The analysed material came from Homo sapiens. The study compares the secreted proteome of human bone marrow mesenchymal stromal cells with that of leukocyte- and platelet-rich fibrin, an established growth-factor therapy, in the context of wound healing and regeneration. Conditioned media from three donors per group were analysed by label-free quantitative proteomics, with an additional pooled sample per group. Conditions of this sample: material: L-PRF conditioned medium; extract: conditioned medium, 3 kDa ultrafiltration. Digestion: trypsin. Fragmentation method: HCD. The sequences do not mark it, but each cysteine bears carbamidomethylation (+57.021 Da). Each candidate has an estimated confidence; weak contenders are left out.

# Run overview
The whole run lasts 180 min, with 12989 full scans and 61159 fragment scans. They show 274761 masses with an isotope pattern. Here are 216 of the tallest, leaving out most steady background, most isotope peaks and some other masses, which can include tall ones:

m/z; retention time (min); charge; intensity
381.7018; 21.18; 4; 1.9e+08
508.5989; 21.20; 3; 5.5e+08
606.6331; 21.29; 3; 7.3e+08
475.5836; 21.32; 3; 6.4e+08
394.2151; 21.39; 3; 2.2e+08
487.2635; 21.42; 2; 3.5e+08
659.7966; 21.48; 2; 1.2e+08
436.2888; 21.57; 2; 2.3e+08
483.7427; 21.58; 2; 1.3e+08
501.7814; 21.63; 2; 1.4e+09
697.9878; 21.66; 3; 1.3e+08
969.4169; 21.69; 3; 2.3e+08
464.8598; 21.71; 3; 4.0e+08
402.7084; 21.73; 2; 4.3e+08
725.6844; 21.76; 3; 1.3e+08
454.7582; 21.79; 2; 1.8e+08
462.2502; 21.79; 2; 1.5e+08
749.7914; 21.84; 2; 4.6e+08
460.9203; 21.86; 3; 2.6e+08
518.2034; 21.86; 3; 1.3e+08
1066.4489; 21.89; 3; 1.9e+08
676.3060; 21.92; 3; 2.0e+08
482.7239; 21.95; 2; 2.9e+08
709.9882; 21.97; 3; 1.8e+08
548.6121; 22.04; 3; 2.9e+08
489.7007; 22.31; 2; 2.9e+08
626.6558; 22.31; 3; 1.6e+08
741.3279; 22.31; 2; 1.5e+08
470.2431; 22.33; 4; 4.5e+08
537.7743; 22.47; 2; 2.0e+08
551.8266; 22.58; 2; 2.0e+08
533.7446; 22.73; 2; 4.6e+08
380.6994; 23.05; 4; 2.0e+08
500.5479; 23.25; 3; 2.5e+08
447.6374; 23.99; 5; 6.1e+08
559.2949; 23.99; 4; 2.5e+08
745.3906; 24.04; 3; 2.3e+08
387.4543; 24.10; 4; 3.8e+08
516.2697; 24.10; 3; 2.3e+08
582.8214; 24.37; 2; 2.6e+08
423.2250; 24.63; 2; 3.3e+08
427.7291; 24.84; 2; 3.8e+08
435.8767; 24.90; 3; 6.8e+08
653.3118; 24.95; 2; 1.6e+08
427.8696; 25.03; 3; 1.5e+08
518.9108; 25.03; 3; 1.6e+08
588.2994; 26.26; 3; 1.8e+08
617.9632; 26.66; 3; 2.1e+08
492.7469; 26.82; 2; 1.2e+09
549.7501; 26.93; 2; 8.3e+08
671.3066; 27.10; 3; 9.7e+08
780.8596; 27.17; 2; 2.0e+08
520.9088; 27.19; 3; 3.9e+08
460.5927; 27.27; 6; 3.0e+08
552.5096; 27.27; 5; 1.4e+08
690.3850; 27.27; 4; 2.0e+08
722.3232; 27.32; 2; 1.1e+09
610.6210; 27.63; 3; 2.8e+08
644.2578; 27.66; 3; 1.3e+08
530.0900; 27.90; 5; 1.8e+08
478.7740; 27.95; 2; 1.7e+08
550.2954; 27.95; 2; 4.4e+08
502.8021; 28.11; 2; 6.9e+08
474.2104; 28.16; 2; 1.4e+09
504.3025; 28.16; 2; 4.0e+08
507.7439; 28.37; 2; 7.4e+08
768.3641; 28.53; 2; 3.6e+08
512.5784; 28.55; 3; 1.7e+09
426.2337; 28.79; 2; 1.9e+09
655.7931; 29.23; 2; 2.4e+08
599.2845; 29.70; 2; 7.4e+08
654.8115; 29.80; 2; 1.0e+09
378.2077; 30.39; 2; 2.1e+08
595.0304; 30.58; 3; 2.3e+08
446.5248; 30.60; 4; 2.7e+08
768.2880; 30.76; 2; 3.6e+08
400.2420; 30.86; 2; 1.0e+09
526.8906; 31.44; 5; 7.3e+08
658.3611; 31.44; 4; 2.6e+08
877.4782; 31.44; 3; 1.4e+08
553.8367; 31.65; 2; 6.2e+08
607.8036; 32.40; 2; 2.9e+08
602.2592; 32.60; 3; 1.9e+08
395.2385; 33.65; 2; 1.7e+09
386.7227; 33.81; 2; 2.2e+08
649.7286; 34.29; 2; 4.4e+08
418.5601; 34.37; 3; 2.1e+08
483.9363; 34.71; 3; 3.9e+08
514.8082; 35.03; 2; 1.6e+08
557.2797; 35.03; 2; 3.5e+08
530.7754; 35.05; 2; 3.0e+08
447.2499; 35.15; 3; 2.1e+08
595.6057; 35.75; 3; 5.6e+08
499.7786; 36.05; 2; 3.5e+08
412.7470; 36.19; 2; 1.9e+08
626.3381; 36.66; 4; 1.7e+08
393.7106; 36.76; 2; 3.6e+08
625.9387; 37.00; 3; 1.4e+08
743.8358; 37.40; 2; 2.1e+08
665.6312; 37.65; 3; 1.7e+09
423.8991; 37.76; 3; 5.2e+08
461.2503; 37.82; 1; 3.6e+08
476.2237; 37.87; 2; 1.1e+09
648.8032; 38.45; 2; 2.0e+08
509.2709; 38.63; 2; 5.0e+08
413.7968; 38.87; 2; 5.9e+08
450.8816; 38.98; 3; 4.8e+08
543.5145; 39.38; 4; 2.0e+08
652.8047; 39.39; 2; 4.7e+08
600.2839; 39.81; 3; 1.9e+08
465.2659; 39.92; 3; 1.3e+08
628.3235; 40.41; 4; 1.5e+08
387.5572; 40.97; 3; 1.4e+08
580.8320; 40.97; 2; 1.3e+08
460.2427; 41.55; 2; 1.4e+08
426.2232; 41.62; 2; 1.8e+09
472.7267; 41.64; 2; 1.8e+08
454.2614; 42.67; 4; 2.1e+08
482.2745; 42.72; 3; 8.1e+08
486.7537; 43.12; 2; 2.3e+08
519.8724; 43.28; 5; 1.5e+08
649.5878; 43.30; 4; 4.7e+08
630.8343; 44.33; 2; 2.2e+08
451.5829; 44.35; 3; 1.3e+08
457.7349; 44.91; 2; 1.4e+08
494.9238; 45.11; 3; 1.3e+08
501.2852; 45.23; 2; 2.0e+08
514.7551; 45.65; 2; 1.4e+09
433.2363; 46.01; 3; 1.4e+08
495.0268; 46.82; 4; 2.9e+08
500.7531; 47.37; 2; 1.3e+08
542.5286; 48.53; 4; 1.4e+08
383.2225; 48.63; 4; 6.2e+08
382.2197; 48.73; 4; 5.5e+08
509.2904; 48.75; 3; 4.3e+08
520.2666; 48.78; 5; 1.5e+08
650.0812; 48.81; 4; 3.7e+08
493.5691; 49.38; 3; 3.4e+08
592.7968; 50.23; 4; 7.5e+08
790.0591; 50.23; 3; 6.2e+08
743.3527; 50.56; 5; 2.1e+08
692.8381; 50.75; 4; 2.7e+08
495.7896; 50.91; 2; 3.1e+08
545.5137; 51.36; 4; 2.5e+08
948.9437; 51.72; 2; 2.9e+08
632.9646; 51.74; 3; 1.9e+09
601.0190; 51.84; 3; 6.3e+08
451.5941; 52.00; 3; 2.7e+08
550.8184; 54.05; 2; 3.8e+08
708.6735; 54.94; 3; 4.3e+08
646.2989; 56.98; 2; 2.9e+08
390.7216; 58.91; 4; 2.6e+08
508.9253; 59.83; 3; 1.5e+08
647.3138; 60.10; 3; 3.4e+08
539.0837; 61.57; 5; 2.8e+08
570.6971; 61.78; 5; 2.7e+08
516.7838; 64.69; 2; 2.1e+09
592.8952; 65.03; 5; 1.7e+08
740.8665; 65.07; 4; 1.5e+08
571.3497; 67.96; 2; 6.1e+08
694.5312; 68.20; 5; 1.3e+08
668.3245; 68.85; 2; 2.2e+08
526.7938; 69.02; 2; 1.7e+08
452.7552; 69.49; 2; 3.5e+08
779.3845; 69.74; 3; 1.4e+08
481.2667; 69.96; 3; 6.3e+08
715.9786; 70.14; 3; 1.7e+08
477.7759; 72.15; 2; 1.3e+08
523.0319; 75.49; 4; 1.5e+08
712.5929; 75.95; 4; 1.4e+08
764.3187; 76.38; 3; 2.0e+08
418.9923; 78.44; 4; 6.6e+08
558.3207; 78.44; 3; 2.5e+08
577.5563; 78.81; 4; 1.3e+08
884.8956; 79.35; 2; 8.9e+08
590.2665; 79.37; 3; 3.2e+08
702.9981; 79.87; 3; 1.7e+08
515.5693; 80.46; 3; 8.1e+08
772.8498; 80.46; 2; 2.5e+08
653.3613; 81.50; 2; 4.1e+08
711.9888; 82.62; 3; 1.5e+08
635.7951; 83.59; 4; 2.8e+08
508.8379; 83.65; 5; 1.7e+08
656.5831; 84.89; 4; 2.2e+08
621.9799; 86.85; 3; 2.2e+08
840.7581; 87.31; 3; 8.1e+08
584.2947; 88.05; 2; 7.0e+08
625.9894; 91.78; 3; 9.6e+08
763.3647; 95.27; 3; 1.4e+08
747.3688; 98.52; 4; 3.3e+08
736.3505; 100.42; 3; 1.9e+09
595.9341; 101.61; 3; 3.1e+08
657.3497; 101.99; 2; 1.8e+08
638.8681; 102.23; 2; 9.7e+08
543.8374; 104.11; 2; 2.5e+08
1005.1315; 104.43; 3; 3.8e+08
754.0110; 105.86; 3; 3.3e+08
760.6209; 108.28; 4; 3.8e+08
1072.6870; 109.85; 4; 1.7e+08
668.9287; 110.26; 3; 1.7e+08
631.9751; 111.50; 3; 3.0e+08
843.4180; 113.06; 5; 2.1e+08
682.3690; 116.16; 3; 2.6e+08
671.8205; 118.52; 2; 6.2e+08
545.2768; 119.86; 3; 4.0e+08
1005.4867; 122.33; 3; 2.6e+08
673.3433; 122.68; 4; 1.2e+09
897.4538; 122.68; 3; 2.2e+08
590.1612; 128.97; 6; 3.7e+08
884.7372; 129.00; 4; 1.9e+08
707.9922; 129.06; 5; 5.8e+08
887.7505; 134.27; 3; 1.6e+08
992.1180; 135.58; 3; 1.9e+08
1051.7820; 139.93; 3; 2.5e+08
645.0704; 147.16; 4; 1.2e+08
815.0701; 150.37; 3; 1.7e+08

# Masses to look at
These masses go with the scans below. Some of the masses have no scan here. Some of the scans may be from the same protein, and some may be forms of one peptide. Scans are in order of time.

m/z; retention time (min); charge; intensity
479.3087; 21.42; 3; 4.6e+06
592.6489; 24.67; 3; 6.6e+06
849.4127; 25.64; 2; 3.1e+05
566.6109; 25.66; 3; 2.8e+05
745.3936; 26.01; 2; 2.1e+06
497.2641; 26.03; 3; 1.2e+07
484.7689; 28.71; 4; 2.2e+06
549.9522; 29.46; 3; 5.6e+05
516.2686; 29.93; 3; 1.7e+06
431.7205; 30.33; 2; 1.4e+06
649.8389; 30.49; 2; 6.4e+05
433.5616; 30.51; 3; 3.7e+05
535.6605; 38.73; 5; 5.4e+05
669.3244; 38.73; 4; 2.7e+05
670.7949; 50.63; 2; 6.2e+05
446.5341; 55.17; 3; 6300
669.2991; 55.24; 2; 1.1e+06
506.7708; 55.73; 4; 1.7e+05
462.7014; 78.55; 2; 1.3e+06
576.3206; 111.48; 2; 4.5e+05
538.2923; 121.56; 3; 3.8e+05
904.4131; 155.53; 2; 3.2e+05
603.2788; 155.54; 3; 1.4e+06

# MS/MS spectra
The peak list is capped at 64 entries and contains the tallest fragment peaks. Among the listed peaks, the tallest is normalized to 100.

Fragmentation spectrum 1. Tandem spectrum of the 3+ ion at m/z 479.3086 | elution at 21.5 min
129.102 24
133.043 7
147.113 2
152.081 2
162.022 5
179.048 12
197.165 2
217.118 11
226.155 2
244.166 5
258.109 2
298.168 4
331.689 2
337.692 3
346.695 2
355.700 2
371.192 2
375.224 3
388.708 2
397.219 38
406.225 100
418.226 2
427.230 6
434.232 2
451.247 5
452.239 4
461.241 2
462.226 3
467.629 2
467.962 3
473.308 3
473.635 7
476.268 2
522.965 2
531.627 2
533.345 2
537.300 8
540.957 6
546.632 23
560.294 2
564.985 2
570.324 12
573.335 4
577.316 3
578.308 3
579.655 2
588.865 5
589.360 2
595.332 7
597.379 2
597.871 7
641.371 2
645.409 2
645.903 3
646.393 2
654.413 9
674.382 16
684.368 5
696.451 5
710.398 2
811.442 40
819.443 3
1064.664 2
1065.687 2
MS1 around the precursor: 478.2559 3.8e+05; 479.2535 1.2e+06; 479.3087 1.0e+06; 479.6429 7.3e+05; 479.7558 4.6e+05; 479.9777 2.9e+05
Peptide candidates:
* KLEQLKPRAKPK (0.90)
Assigned peaks: y1-H2O (129.102), y1 (147.113), y2-H2O (226.155), y2 (244.166), precursor-H2O³⁺ (473.308), precursor-NH3³⁺ (473.635), y9²⁺ (533.345), y10-H2O²⁺ (588.865), y10-NH3²⁺ (589.360), y10²⁺ (597.871), b11²⁺ (645.409), y11-NH3²⁺ (645.903), y11²⁺ (654.413), y6 (696.451), b9 (1064.664), y9 (1065.687)

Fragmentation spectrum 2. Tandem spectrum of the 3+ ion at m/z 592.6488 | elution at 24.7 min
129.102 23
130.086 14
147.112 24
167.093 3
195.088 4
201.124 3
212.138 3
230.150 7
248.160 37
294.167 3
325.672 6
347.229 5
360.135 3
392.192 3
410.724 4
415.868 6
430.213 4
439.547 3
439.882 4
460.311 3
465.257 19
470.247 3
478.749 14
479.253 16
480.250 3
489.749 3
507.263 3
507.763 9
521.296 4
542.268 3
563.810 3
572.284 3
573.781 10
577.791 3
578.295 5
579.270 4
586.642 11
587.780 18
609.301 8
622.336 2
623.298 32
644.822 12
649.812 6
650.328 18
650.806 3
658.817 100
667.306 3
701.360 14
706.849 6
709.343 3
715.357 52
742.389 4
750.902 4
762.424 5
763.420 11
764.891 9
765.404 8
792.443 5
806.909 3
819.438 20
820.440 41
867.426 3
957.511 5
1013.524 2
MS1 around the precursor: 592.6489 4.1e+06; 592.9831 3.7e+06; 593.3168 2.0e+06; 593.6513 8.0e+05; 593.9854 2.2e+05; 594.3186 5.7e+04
Peptide candidates:
* HRVQELGHGCAALVTK (0.99)
Assigned peaks: y1-H2O (129.102), y1-NH3 (130.086), y1 (147.112), int. GH-CO (167.093), int. GH (195.088), int. VT (201.124), y2-H2O (230.150), y2 (248.160), b2 (294.167), b5²⁺ (325.672), y3 (347.229), int. GCAA (360.135), b7²⁺ (410.724), y4 (460.311), b8-H2O²⁺ (470.247), y9²⁺ (478.749), b8²⁺ (479.253), y10²⁺ (507.263), b9²⁺ (507.763), b4 (521.296), y11²⁺ (563.810), b10-NH3²⁺ (579.270), precursor-H2O³⁺ (586.642), b10²⁺ (587.780), b11²⁺ (623.298), b12-H2O²⁺ (649.812), b12²⁺ (658.817), b13-NH3²⁺ (706.849), b13²⁺ (715.357), y7 (762.424), b6 (763.420), b14²⁺ (764.891), a7 (792.443), b15-NH3²⁺ (806.909), y8 (819.438), b7 (820.440), y10 (1013.524)

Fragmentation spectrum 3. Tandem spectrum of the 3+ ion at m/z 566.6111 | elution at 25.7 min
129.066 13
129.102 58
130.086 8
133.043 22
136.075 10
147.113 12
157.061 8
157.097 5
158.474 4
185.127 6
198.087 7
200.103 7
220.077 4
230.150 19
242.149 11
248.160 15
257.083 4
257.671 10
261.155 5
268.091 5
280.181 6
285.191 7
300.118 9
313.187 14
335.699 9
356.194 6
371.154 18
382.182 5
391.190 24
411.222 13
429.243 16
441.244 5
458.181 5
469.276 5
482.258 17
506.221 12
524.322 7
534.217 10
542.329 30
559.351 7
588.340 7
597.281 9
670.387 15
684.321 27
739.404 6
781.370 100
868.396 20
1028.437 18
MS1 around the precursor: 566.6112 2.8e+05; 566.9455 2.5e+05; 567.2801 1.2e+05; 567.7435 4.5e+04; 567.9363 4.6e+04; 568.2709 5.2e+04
Peptide candidates:
* TKAGALQCSPSDAYTK (0.99)
Assigned peaks: int. AG (129.066), y1-H2O (129.102), y1-NH3 (130.086), immonium C(cam) (133.043), immonium Y (136.075), y1 (147.113), int. AL (185.127), int. AGA (200.103), b2 (230.150), int. LQ (242.149), y2 (248.160), int. PSD (300.118), int. ALQ (313.187), b7²⁺ (335.699), int. PSDA (371.154), y7-H2O²⁺ (382.182), y7²⁺ (391.190), y3 (411.222), b5 (429.243), y4 (482.258), b6-H2O (524.322), int. PSDAY (534.217), b6 (542.329), y5 (597.281), b7 (670.387), y6 (684.321), y7 (781.370), y8 (868.396), y9 (1028.437)

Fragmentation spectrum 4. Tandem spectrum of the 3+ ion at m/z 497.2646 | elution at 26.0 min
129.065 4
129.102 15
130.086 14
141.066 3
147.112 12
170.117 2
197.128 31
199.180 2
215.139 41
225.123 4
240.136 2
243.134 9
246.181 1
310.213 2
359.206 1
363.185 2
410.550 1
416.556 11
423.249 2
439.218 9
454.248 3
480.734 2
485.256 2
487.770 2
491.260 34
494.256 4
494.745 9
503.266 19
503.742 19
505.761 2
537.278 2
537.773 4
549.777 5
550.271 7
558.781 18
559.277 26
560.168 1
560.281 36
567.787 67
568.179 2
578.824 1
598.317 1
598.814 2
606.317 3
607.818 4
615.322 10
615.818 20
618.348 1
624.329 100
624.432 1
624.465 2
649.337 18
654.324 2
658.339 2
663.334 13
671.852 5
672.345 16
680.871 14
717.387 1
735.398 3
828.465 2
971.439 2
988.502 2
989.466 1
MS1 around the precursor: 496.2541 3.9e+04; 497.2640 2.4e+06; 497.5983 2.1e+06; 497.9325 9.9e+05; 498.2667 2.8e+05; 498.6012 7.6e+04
Peptide candidates:
* ELIECARRVSEK (0.99)
Assigned peaks: y1-H2O (129.102), y1-NH3 (130.086), y1 (147.112), a2 (215.139), b2-H2O (225.123), b2 (243.134), y3 (363.185), y10³⁺ (416.556), y7²⁺ (423.249), y11³⁺ (454.248), b4 (485.256), precursor-H2O³⁺ (491.260), y8-H2O²⁺ (494.256), y8²⁺ (503.266), b8-H2O²⁺ (505.761), y9-H2O²⁺ (558.781), y9-NH3²⁺ (559.277), y9²⁺ (567.787), b10-H2O²⁺ (598.814), b10²⁺ (607.818), y10-H2O²⁺ (615.322), y10-NH3²⁺ (615.818), y10²⁺ (624.329), b11-H2O²⁺ (663.334), b11²⁺ (672.345), y11²⁺ (680.871), y7-NH3 (828.465), y8-NH3 (988.502)

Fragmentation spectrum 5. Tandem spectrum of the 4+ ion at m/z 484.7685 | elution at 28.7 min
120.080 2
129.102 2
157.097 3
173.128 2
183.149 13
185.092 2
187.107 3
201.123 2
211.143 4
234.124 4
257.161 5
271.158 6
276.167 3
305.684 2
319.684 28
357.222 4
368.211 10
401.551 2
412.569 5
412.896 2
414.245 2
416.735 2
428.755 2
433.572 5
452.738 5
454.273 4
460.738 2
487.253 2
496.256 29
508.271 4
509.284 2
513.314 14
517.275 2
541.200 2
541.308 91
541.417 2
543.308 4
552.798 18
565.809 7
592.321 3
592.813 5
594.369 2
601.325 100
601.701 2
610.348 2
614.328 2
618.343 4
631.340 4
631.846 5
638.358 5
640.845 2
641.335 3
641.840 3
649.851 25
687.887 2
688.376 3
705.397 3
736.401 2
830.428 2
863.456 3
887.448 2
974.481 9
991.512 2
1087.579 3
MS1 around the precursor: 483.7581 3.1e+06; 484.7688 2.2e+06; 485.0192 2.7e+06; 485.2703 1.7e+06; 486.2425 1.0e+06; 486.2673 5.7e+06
Peptide candidates:
* GVVGEVPRPEQVQEALTK (0.55)
* other (0.45)
Assigned peaks: a2 (129.102), b2 (157.097), y11³⁺ (433.572), b6 (541.308), y5-H2O (543.308), b11-H2O²⁺ (565.809), b7 (638.358), y11-H2O²⁺ (640.845), y11-NH3²⁺ (641.335), y11-NH3²⁺ M+1 (641.840), y11²⁺ (649.851), b13²⁺ (688.376)

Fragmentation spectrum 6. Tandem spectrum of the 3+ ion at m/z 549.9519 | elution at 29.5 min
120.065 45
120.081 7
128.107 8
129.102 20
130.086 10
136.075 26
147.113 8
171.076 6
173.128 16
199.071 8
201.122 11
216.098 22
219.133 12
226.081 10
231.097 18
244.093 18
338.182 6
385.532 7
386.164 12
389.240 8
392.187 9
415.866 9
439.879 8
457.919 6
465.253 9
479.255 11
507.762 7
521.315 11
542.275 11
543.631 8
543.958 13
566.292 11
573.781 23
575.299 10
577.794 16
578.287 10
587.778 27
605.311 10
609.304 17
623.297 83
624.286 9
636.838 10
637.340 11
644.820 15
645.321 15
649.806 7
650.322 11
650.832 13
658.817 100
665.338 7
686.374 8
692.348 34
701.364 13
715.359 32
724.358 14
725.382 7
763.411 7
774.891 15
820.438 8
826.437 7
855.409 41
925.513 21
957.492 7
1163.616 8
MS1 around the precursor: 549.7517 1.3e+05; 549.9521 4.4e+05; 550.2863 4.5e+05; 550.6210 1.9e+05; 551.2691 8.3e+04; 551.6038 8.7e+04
Relative to scan 2, the neutral mass is about 128.09 Da lighter. The peaks in common include that scan's b6, b7, b8²⁺, b9²⁺, b10²⁺, b11²⁺, b12²⁺ and b13²⁺. Shifted by that mass: that scan's y2 to 120.065 (y1 here), y3 to 219.133 (y2 here).
Peptide candidates:
* HRVQELGHGCAALVT (0.99)
Assigned peaks: y1 (120.065), y2-H2O (201.122), y2 (219.133), b8²⁺ (479.255), b9²⁺ (507.762), b10²⁺ (587.778), b11²⁺ (623.297), b12-H2O²⁺ (649.806), b12²⁺ (658.817), b13²⁺ (715.359), b6 (763.411), b7 (820.438), b8 (957.492)

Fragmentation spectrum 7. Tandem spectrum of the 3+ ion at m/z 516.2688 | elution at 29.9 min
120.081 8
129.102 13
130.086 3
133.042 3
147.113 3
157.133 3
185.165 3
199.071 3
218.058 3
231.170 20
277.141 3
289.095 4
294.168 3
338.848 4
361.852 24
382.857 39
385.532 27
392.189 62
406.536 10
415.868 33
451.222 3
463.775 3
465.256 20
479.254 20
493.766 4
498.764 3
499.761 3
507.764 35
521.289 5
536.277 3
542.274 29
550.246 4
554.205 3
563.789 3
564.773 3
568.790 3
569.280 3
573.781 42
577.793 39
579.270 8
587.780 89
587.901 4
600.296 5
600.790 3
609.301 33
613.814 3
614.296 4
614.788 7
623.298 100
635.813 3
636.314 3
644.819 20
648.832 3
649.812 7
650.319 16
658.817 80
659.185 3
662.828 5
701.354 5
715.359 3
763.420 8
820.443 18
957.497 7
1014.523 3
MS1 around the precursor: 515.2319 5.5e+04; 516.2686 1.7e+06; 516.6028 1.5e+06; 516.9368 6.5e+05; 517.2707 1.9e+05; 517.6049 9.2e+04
Relative to scan 6, the neutral mass is about 101.05 Da lighter. Shared peaks include scan 6's b7, b8, b8²⁺, b9²⁺, b10²⁺, b11²⁺, b12²⁺ and b13²⁺.
Peptide candidates:
* HRVQELGHGCAALV (0.99)
Assigned peaks: immonium C(cam) (133.042), int. GC (218.058), y2 (231.170), b2-NH3 (277.141), int. GCA (289.095), b2 (294.168), b8²⁺ (479.254), b9-H2O²⁺ (498.764), b9²⁺ (507.764), b4 (521.289), b10-NH3²⁺ (579.270), b10²⁺ (587.780), b11-H2O²⁺ (614.296), b11-NH3²⁺ (614.788), b11²⁺ (623.298), b12-H2O²⁺ (649.812), b12²⁺ (658.817), b13²⁺ (715.359), b6 (763.420), b7 (820.443), b8 (957.497), b9 (1014.523)

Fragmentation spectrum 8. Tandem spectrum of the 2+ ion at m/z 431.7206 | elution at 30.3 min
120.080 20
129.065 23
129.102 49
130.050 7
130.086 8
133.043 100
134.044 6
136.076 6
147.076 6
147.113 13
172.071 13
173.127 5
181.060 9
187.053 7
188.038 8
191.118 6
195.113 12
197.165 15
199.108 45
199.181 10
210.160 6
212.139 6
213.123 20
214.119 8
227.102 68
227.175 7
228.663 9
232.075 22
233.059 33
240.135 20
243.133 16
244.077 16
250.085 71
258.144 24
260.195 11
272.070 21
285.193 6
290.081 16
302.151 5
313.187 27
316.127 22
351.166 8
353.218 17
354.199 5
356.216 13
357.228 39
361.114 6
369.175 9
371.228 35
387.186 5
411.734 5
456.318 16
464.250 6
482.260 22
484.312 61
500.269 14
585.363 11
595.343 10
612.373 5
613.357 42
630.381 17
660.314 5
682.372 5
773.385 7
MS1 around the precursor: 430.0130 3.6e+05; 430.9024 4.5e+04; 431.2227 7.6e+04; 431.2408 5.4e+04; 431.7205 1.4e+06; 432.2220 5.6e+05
Peptide candidates:
* KELIECA (0.98)
Assigned peaks: immonium C(cam) (133.043), immonium C(cam) M+1 (134.044), y2-H2O (232.075), b2-H2O (240.135), y2 (250.085), b2 (258.144), b3-H2O (353.218), b3-NH3 (354.199), int. ELI (356.216), y3-H2O (361.114), b3 (371.228), a4 (456.318), b4 (484.312), a5 (585.363), b5-H2O (595.343), b5 (613.357), b6 (773.385)

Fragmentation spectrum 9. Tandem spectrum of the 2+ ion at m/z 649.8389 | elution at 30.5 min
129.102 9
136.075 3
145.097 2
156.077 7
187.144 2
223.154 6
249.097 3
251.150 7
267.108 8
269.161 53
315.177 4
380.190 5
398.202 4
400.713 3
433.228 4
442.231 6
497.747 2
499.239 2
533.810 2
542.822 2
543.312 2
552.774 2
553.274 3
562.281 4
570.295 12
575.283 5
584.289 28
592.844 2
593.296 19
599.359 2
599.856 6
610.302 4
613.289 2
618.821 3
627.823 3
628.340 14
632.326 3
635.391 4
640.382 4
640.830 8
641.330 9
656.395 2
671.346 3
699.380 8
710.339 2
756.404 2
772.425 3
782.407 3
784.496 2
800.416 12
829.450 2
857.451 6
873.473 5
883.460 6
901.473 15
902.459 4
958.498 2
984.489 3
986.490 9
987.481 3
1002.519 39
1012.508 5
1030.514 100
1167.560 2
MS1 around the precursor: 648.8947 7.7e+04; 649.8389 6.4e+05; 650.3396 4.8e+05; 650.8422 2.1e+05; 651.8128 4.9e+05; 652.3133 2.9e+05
Peptide candidates:
* GTRALEATTEHI (0.99)
Assigned peaks: int. EH-H2O (249.097), y2-H2O (251.150), int. EH (267.108), y2 (269.161), b3 (315.177), y3-H2O (380.190), y3 (398.202), b8²⁺ (400.713), b9-H2O²⁺ (442.231), b11-H2O²⁺ (575.283), b11²⁺ (584.289), b6 (628.340), precursor-H2O²⁺ (640.830), precursor-NH3²⁺ (641.330), b7 (699.380), a8 (772.425), b8-H2O (782.407), b8 (800.416), a9 (873.473), b9-H2O (883.460), b9 (901.473), y9 (984.489), a10 (1002.519), b10-H2O (1012.508), b10 (1030.514)

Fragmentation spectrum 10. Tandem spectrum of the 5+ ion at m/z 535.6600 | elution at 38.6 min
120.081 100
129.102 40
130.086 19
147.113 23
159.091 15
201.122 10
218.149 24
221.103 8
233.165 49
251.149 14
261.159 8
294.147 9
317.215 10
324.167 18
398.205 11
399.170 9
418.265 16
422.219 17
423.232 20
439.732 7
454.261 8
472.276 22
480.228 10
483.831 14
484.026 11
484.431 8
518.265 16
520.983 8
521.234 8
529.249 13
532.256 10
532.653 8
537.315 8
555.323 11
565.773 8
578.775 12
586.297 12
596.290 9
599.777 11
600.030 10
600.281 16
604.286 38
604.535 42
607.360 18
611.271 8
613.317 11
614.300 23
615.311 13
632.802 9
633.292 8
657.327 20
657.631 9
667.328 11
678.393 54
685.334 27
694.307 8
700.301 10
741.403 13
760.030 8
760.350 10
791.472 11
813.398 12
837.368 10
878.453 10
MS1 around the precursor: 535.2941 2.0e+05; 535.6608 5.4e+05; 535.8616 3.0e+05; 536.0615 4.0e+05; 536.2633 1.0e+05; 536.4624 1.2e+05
Peptide candidates:
* FLHQERMDVCETHLHWHTVAK (0.99)
Assigned peaks: immonium F (120.081), y1-H2O (129.102), y1-NH3 (130.086), y1 (147.113), immonium W (159.091), y2-NH3 (201.122), y2 (218.149), a2 (233.165), b2 (261.159), y3 (317.215), y4 (418.265), y7²⁺ (439.732), b8²⁺ (529.249), precursor-NH3⁵⁺ (532.256), y5-H2O (537.315), y5 (555.323), b9²⁺ (578.775), y6 (741.403), y7 (878.453)

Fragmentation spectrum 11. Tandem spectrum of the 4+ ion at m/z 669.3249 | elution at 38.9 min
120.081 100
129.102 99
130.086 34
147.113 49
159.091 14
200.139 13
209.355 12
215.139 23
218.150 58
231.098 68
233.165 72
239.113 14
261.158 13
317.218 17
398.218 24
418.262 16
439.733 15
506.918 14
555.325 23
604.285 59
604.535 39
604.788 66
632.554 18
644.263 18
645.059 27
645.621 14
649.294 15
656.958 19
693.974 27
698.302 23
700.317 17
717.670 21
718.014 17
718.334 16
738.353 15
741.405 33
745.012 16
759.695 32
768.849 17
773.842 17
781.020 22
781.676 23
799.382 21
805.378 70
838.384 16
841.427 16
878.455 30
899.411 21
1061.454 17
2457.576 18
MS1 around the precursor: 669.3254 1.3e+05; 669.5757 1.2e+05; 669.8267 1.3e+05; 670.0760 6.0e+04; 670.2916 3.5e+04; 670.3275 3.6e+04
Same neutral mass as scan 10, at another charge and at about the same time. The peaks in common include that scan's y1, y2, y3, y4, y5, y6, y7 and y7²⁺.
Peptide candidates:
* FLHQERMDVCETHLHWHTVAK (0.99)
Assigned peaks: immonium F (120.081), y1-H2O (129.102), y1-NH3 (130.086), y1 (147.113), immonium W (159.091), y2-H2O (200.139), y2 (218.150), int. ET (231.098), a2 (233.165), int. TH (239.113), b2 (261.158), y3 (317.218), b3 (398.218), y4 (418.262), y7²⁺ (439.733), y12³⁺ (506.918), y5 (555.325), y19⁴⁺ (604.285), y19⁴⁺ M+1 (604.535), y19⁴⁺ M+2 (604.788), y20⁴⁺ (632.554), y6 (741.405), y18³⁺ (759.695), b12²⁺ (773.842), y19³⁺ (805.378), y7 (878.455)

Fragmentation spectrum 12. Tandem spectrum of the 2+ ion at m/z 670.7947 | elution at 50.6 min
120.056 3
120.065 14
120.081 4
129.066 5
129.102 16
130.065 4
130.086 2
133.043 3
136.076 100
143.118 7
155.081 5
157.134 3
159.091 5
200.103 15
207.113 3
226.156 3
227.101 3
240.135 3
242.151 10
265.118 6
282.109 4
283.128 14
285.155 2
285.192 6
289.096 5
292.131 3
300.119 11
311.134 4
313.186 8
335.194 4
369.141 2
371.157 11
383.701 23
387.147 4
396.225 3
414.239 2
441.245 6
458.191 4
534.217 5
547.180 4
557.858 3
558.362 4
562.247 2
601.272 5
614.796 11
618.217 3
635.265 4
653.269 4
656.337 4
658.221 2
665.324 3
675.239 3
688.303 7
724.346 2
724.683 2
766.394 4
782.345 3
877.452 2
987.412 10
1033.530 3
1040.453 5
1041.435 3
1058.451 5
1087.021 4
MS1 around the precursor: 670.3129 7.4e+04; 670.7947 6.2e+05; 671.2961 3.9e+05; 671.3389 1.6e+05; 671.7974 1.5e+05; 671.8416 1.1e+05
Peptide candidates:
* AGALQCSPSDAYT (0.99)
Assigned peaks: y1 (120.065), b2 (129.066), immonium C(cam) (133.043), immonium Y (136.076), b3 (200.103), int. LQ (242.151), y2-H2O (265.118), int. PSD-H2O (282.109), y2 (283.128), a4 (285.192), int. QC (289.096), int. PSD (300.119), b4 (313.186), int. PSDA (371.157), int. SPSD (387.147), b5 (441.245), int. PSDAY (534.217), b6 (601.272), y6-H2O (635.265), y6 (653.269), b7 (688.303), b10 (987.412), b11-H2O (1040.453), b11-NH3 (1041.435), b11 (1058.451)

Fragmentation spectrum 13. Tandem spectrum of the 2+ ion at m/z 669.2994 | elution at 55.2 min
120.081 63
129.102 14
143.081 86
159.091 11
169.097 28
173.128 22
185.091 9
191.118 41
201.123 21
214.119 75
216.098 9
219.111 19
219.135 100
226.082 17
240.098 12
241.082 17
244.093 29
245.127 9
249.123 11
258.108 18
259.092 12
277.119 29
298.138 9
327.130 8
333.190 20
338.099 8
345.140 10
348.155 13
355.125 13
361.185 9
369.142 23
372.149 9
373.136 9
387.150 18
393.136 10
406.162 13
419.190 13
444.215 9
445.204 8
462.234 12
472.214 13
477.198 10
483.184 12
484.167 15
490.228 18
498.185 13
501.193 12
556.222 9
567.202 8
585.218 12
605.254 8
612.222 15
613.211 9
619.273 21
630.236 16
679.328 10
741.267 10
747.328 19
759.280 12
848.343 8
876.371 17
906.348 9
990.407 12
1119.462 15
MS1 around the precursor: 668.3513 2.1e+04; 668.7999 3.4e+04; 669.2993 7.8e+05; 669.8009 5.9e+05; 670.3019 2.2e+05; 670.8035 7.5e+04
Peptide candidates:
* AAAFEEQENETV (0.99)
Assigned peaks: immonium F (120.081), b2 (143.081), int. AF-CO (191.118), y2-H2O (201.123), b3 (214.119), int. EN-CO (216.098), int. AF (219.111), y2 (219.135), int. EN-H2O (226.082), int. EQ-H2O (240.098), int. EE-H2O (241.082), int. EN (244.093), int. FE-CO (249.123), int. EQ (258.108), int. EE (259.092), int. FE (277.119), int. NET-H2O (327.130), a4 (333.190), int. NET (345.140), int. AFE (348.155), int. ENE-H2O (355.125), b4 (361.185), int. EEQ-H2O (369.142), int. QEN (372.149), int. ENE (373.136), int. EEQ (387.150), int. FEE (406.162), int. AAFE (419.190), y4-H2O (444.215), a5 (462.234), b5-H2O (472.214), int. AFEE (477.198), b5 (490.228), int. EQEN (501.193), b6 (619.273), b7 (747.328), b8 (876.371), b9 (990.407), b10 (1119.462)

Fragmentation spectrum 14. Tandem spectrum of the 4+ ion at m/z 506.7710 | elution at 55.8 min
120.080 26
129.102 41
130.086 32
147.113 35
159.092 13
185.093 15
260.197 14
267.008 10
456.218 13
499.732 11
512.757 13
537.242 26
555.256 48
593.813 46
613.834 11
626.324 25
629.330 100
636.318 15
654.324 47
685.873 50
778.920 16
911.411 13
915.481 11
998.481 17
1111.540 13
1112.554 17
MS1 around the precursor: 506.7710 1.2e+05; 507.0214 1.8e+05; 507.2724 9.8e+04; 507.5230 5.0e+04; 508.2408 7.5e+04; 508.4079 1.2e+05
Peptide candidates:
* PPSWSVLAGHSRTVSDSIK (0.90)
Assigned peaks: y1-H2O (129.102), y1-NH3 (130.086), y1 (147.113), immonium W (159.092), int. PS (185.093), y2 (260.197), b5-H2O (537.242), b5 (555.256), y11²⁺ (593.813), y12²⁺ (629.330), b6-H2O (636.318), b6 (654.324), y13²⁺ (685.873), y15²⁺ (778.920), y17²⁺ (915.481)

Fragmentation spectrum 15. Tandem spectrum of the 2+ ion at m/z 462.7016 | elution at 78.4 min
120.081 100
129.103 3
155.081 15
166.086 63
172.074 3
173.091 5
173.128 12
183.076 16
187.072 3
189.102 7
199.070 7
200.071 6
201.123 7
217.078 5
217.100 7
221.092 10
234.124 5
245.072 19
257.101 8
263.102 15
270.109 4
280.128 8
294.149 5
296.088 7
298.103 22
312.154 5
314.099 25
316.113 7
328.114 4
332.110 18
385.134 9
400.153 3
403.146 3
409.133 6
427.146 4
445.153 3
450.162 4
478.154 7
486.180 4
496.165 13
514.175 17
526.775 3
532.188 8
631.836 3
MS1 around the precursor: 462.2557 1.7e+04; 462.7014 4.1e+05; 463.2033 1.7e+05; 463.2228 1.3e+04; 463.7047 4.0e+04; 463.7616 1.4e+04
Peptide candidates:
* EADESLNF (0.99)
Assigned peaks: immonium F (120.081), y1 (166.086), a2 (173.091), int. SL-CO (173.128), b2-H2O (183.076), int. AD (187.072), int. SL (201.123), y2-NH3 (263.102), y2 (280.128), b3-H2O (298.103), int. DES-H2O (314.099), b3 (316.113), int. DES (332.110), int. ADES (403.146), b4-H2O (427.146), b4 (445.153), b5-H2O (514.175), b5 (532.188)

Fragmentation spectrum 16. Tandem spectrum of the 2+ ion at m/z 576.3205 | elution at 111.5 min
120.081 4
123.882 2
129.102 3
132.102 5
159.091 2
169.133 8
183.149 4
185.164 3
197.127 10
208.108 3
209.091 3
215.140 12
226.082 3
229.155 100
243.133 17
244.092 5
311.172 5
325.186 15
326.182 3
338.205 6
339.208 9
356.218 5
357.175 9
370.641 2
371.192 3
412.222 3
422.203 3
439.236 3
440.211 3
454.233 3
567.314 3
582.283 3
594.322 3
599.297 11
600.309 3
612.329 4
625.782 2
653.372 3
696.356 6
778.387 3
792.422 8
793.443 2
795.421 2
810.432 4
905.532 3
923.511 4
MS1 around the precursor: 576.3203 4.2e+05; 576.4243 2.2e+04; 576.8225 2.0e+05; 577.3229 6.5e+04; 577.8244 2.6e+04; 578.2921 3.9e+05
Peptide candidates:
* ELLENPVQPI (0.99)
Assigned peaks: y1 (132.102), int. PV-CO (169.133), int. PV (197.127), a2 (215.140), int. EN-H2O (226.082), y2 (229.155), b2 (243.133), int. EN (244.092), int. NPV (311.172), int. PVQ (325.186), b3-H2O (338.205), b3 (356.218), int. LEN (357.175), int. ENPV (440.211), precursor-H2O²⁺ (567.314), b5-NH3 (582.283), b5 (599.297), b6 (696.356), b7-NH3 (778.387), b7 (795.421)

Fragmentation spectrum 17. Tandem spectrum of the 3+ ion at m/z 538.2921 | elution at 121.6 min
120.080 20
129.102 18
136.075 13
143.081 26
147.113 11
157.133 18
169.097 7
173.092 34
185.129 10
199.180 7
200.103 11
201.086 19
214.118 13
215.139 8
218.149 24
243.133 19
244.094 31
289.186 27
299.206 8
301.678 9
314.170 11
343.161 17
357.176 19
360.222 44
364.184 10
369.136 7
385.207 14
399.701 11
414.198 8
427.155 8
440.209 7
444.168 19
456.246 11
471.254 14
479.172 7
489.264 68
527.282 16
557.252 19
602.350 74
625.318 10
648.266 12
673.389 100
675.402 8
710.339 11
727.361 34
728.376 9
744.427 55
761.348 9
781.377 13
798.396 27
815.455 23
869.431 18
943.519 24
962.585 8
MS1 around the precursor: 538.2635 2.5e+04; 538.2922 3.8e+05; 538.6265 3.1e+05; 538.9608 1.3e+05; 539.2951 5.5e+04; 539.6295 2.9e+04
Peptide candidates:
* AENELLGAAAAIEAAAK (0.99)
Assigned peaks: y1-H2O (129.102), int. AA (143.081), y1 (147.113), int. AI-CO (157.133), a2 (173.092), int. AI (185.129), int. GAA (200.103), b2 (201.086), int. AAA (214.118), int. EL-CO (215.139), y2 (218.149), int. EL (243.133), int. EN (244.094), y3 (289.186), y6²⁺ (301.678), int. AIE (314.170), int. EAAA (343.161), int. NEL (357.176), y4 (360.222), int. AAIE (385.207), b4 (444.168), y5-H2O (471.254), y5 (489.264), b5 (557.252), y6 (602.350), y7 (673.389), b7-NH3 (710.339), b7 (727.361), y8 (744.427), b8-NH3 (781.377), b8 (798.396), y9 (815.455), b9 (869.431), y11 (943.519)

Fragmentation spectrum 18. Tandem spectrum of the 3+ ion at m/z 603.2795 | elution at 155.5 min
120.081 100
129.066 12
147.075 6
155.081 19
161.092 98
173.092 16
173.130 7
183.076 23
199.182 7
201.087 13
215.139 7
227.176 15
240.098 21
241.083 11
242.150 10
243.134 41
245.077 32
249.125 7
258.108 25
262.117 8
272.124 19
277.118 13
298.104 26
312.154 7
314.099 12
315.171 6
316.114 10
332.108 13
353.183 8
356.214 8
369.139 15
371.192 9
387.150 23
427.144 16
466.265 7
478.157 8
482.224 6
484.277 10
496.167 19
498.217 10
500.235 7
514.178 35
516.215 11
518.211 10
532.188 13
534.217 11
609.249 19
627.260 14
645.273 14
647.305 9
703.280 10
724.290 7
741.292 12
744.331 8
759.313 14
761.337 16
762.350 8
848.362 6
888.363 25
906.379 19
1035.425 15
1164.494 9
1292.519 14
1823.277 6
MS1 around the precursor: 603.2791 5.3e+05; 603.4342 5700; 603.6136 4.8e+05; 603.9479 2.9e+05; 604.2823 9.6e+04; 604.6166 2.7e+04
Peptide candidates:
* EADESLNFEEQILEAA (0.99)
Assigned peaks: immonium F (120.081), y2 (161.092), a2 (173.092), b2-H2O (183.076), int. IL-CO (199.182), b2 (201.087), int. LE-CO (215.139), int. IL (227.176), int. EQ-H2O (240.098), int. QI (242.150), int. LE (243.134), int. DE (245.077), int. FE-CO (249.125), int. EQ (258.108), int. NF (262.117), y3-H2O (272.124), int. FE (277.118), b3-H2O (298.104), int. DES-H2O (314.099), b3 (316.114), int. DES (332.108), int. EQI-H2O (353.183), int. EEQ-H2O (369.139), int. EQI (371.192), int. EEQ (387.150), b4-H2O (427.144), int. EQIL (484.277), int. EEQI (500.235), b5-H2O (514.178), b5 (532.188), int. FEEQ (534.217), b6-H2O (627.260), b6 (645.273), b7 (759.313), b8-H2O (888.363), b8 (906.379), b9 (1035.425), b11 (1292.519)

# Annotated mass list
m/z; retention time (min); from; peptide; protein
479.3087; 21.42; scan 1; KLEQLKPRAKPK; TLN1 (or a close relative)
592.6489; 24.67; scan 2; HRVQELGHGCAALVTK; TLN1
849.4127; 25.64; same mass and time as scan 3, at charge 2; TKAGALQCSPSDAYTK; TLN1
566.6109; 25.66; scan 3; TKAGALQCSPSDAYTK; TLN1
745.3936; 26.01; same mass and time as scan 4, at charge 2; ELIECARRVSEK; TLN1
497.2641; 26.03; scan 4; ELIECARRVSEK; TLN1
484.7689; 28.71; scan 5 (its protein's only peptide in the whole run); GVVGEVPRPEQVQEALTK (uncertain); ESPL1, if the peptide is right (rests on one peptide)
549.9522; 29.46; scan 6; HRVQELGHGCAALVT; TLN1
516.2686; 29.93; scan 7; HRVQELGHGCAALV; TLN1
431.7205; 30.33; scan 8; KELIECA; TLN1 (or a close relative)
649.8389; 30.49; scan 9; GTRALEATTEHI; TLN1
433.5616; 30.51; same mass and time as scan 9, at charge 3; GTRALEATTEHI; TLN1
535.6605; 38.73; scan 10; FLHQERMDVCETHLHWHTVAK; APP
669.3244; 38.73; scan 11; FLHQERMDVCETHLHWHTVAK; APP
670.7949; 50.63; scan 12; AGALQCSPSDAYT; TLN1
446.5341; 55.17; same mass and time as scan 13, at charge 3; AAAFEEQENETV; TLN1
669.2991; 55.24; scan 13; AAAFEEQENETV; TLN1
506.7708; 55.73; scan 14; PPSWSVLAGHSRTVSDSIK; TLN1
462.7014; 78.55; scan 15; EADESLNF; TLN1
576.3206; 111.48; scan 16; ELLENPVQPI; TLN1
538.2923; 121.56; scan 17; AENELLGAAAAIEAAAK; TLN1
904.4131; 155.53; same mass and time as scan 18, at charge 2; EADESLNFEEQILEAA; TLN1
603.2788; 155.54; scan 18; EADESLNFEEQILEAA; TLN1

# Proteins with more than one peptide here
- Scans 1, 2, 3, 4, 6, 7, 8, 9, 12, 13, 14, 15, 16, 17 and 18: 15 peptides of Talin-1 (TLN1, Q9Y490). These scans cover residues 1375-1384, 1627-1645, 1918-1960, 2142-2153, 2305-2349 and 2477-2488 of its 2541 residues. 2 of the peptides could also come from a close relative.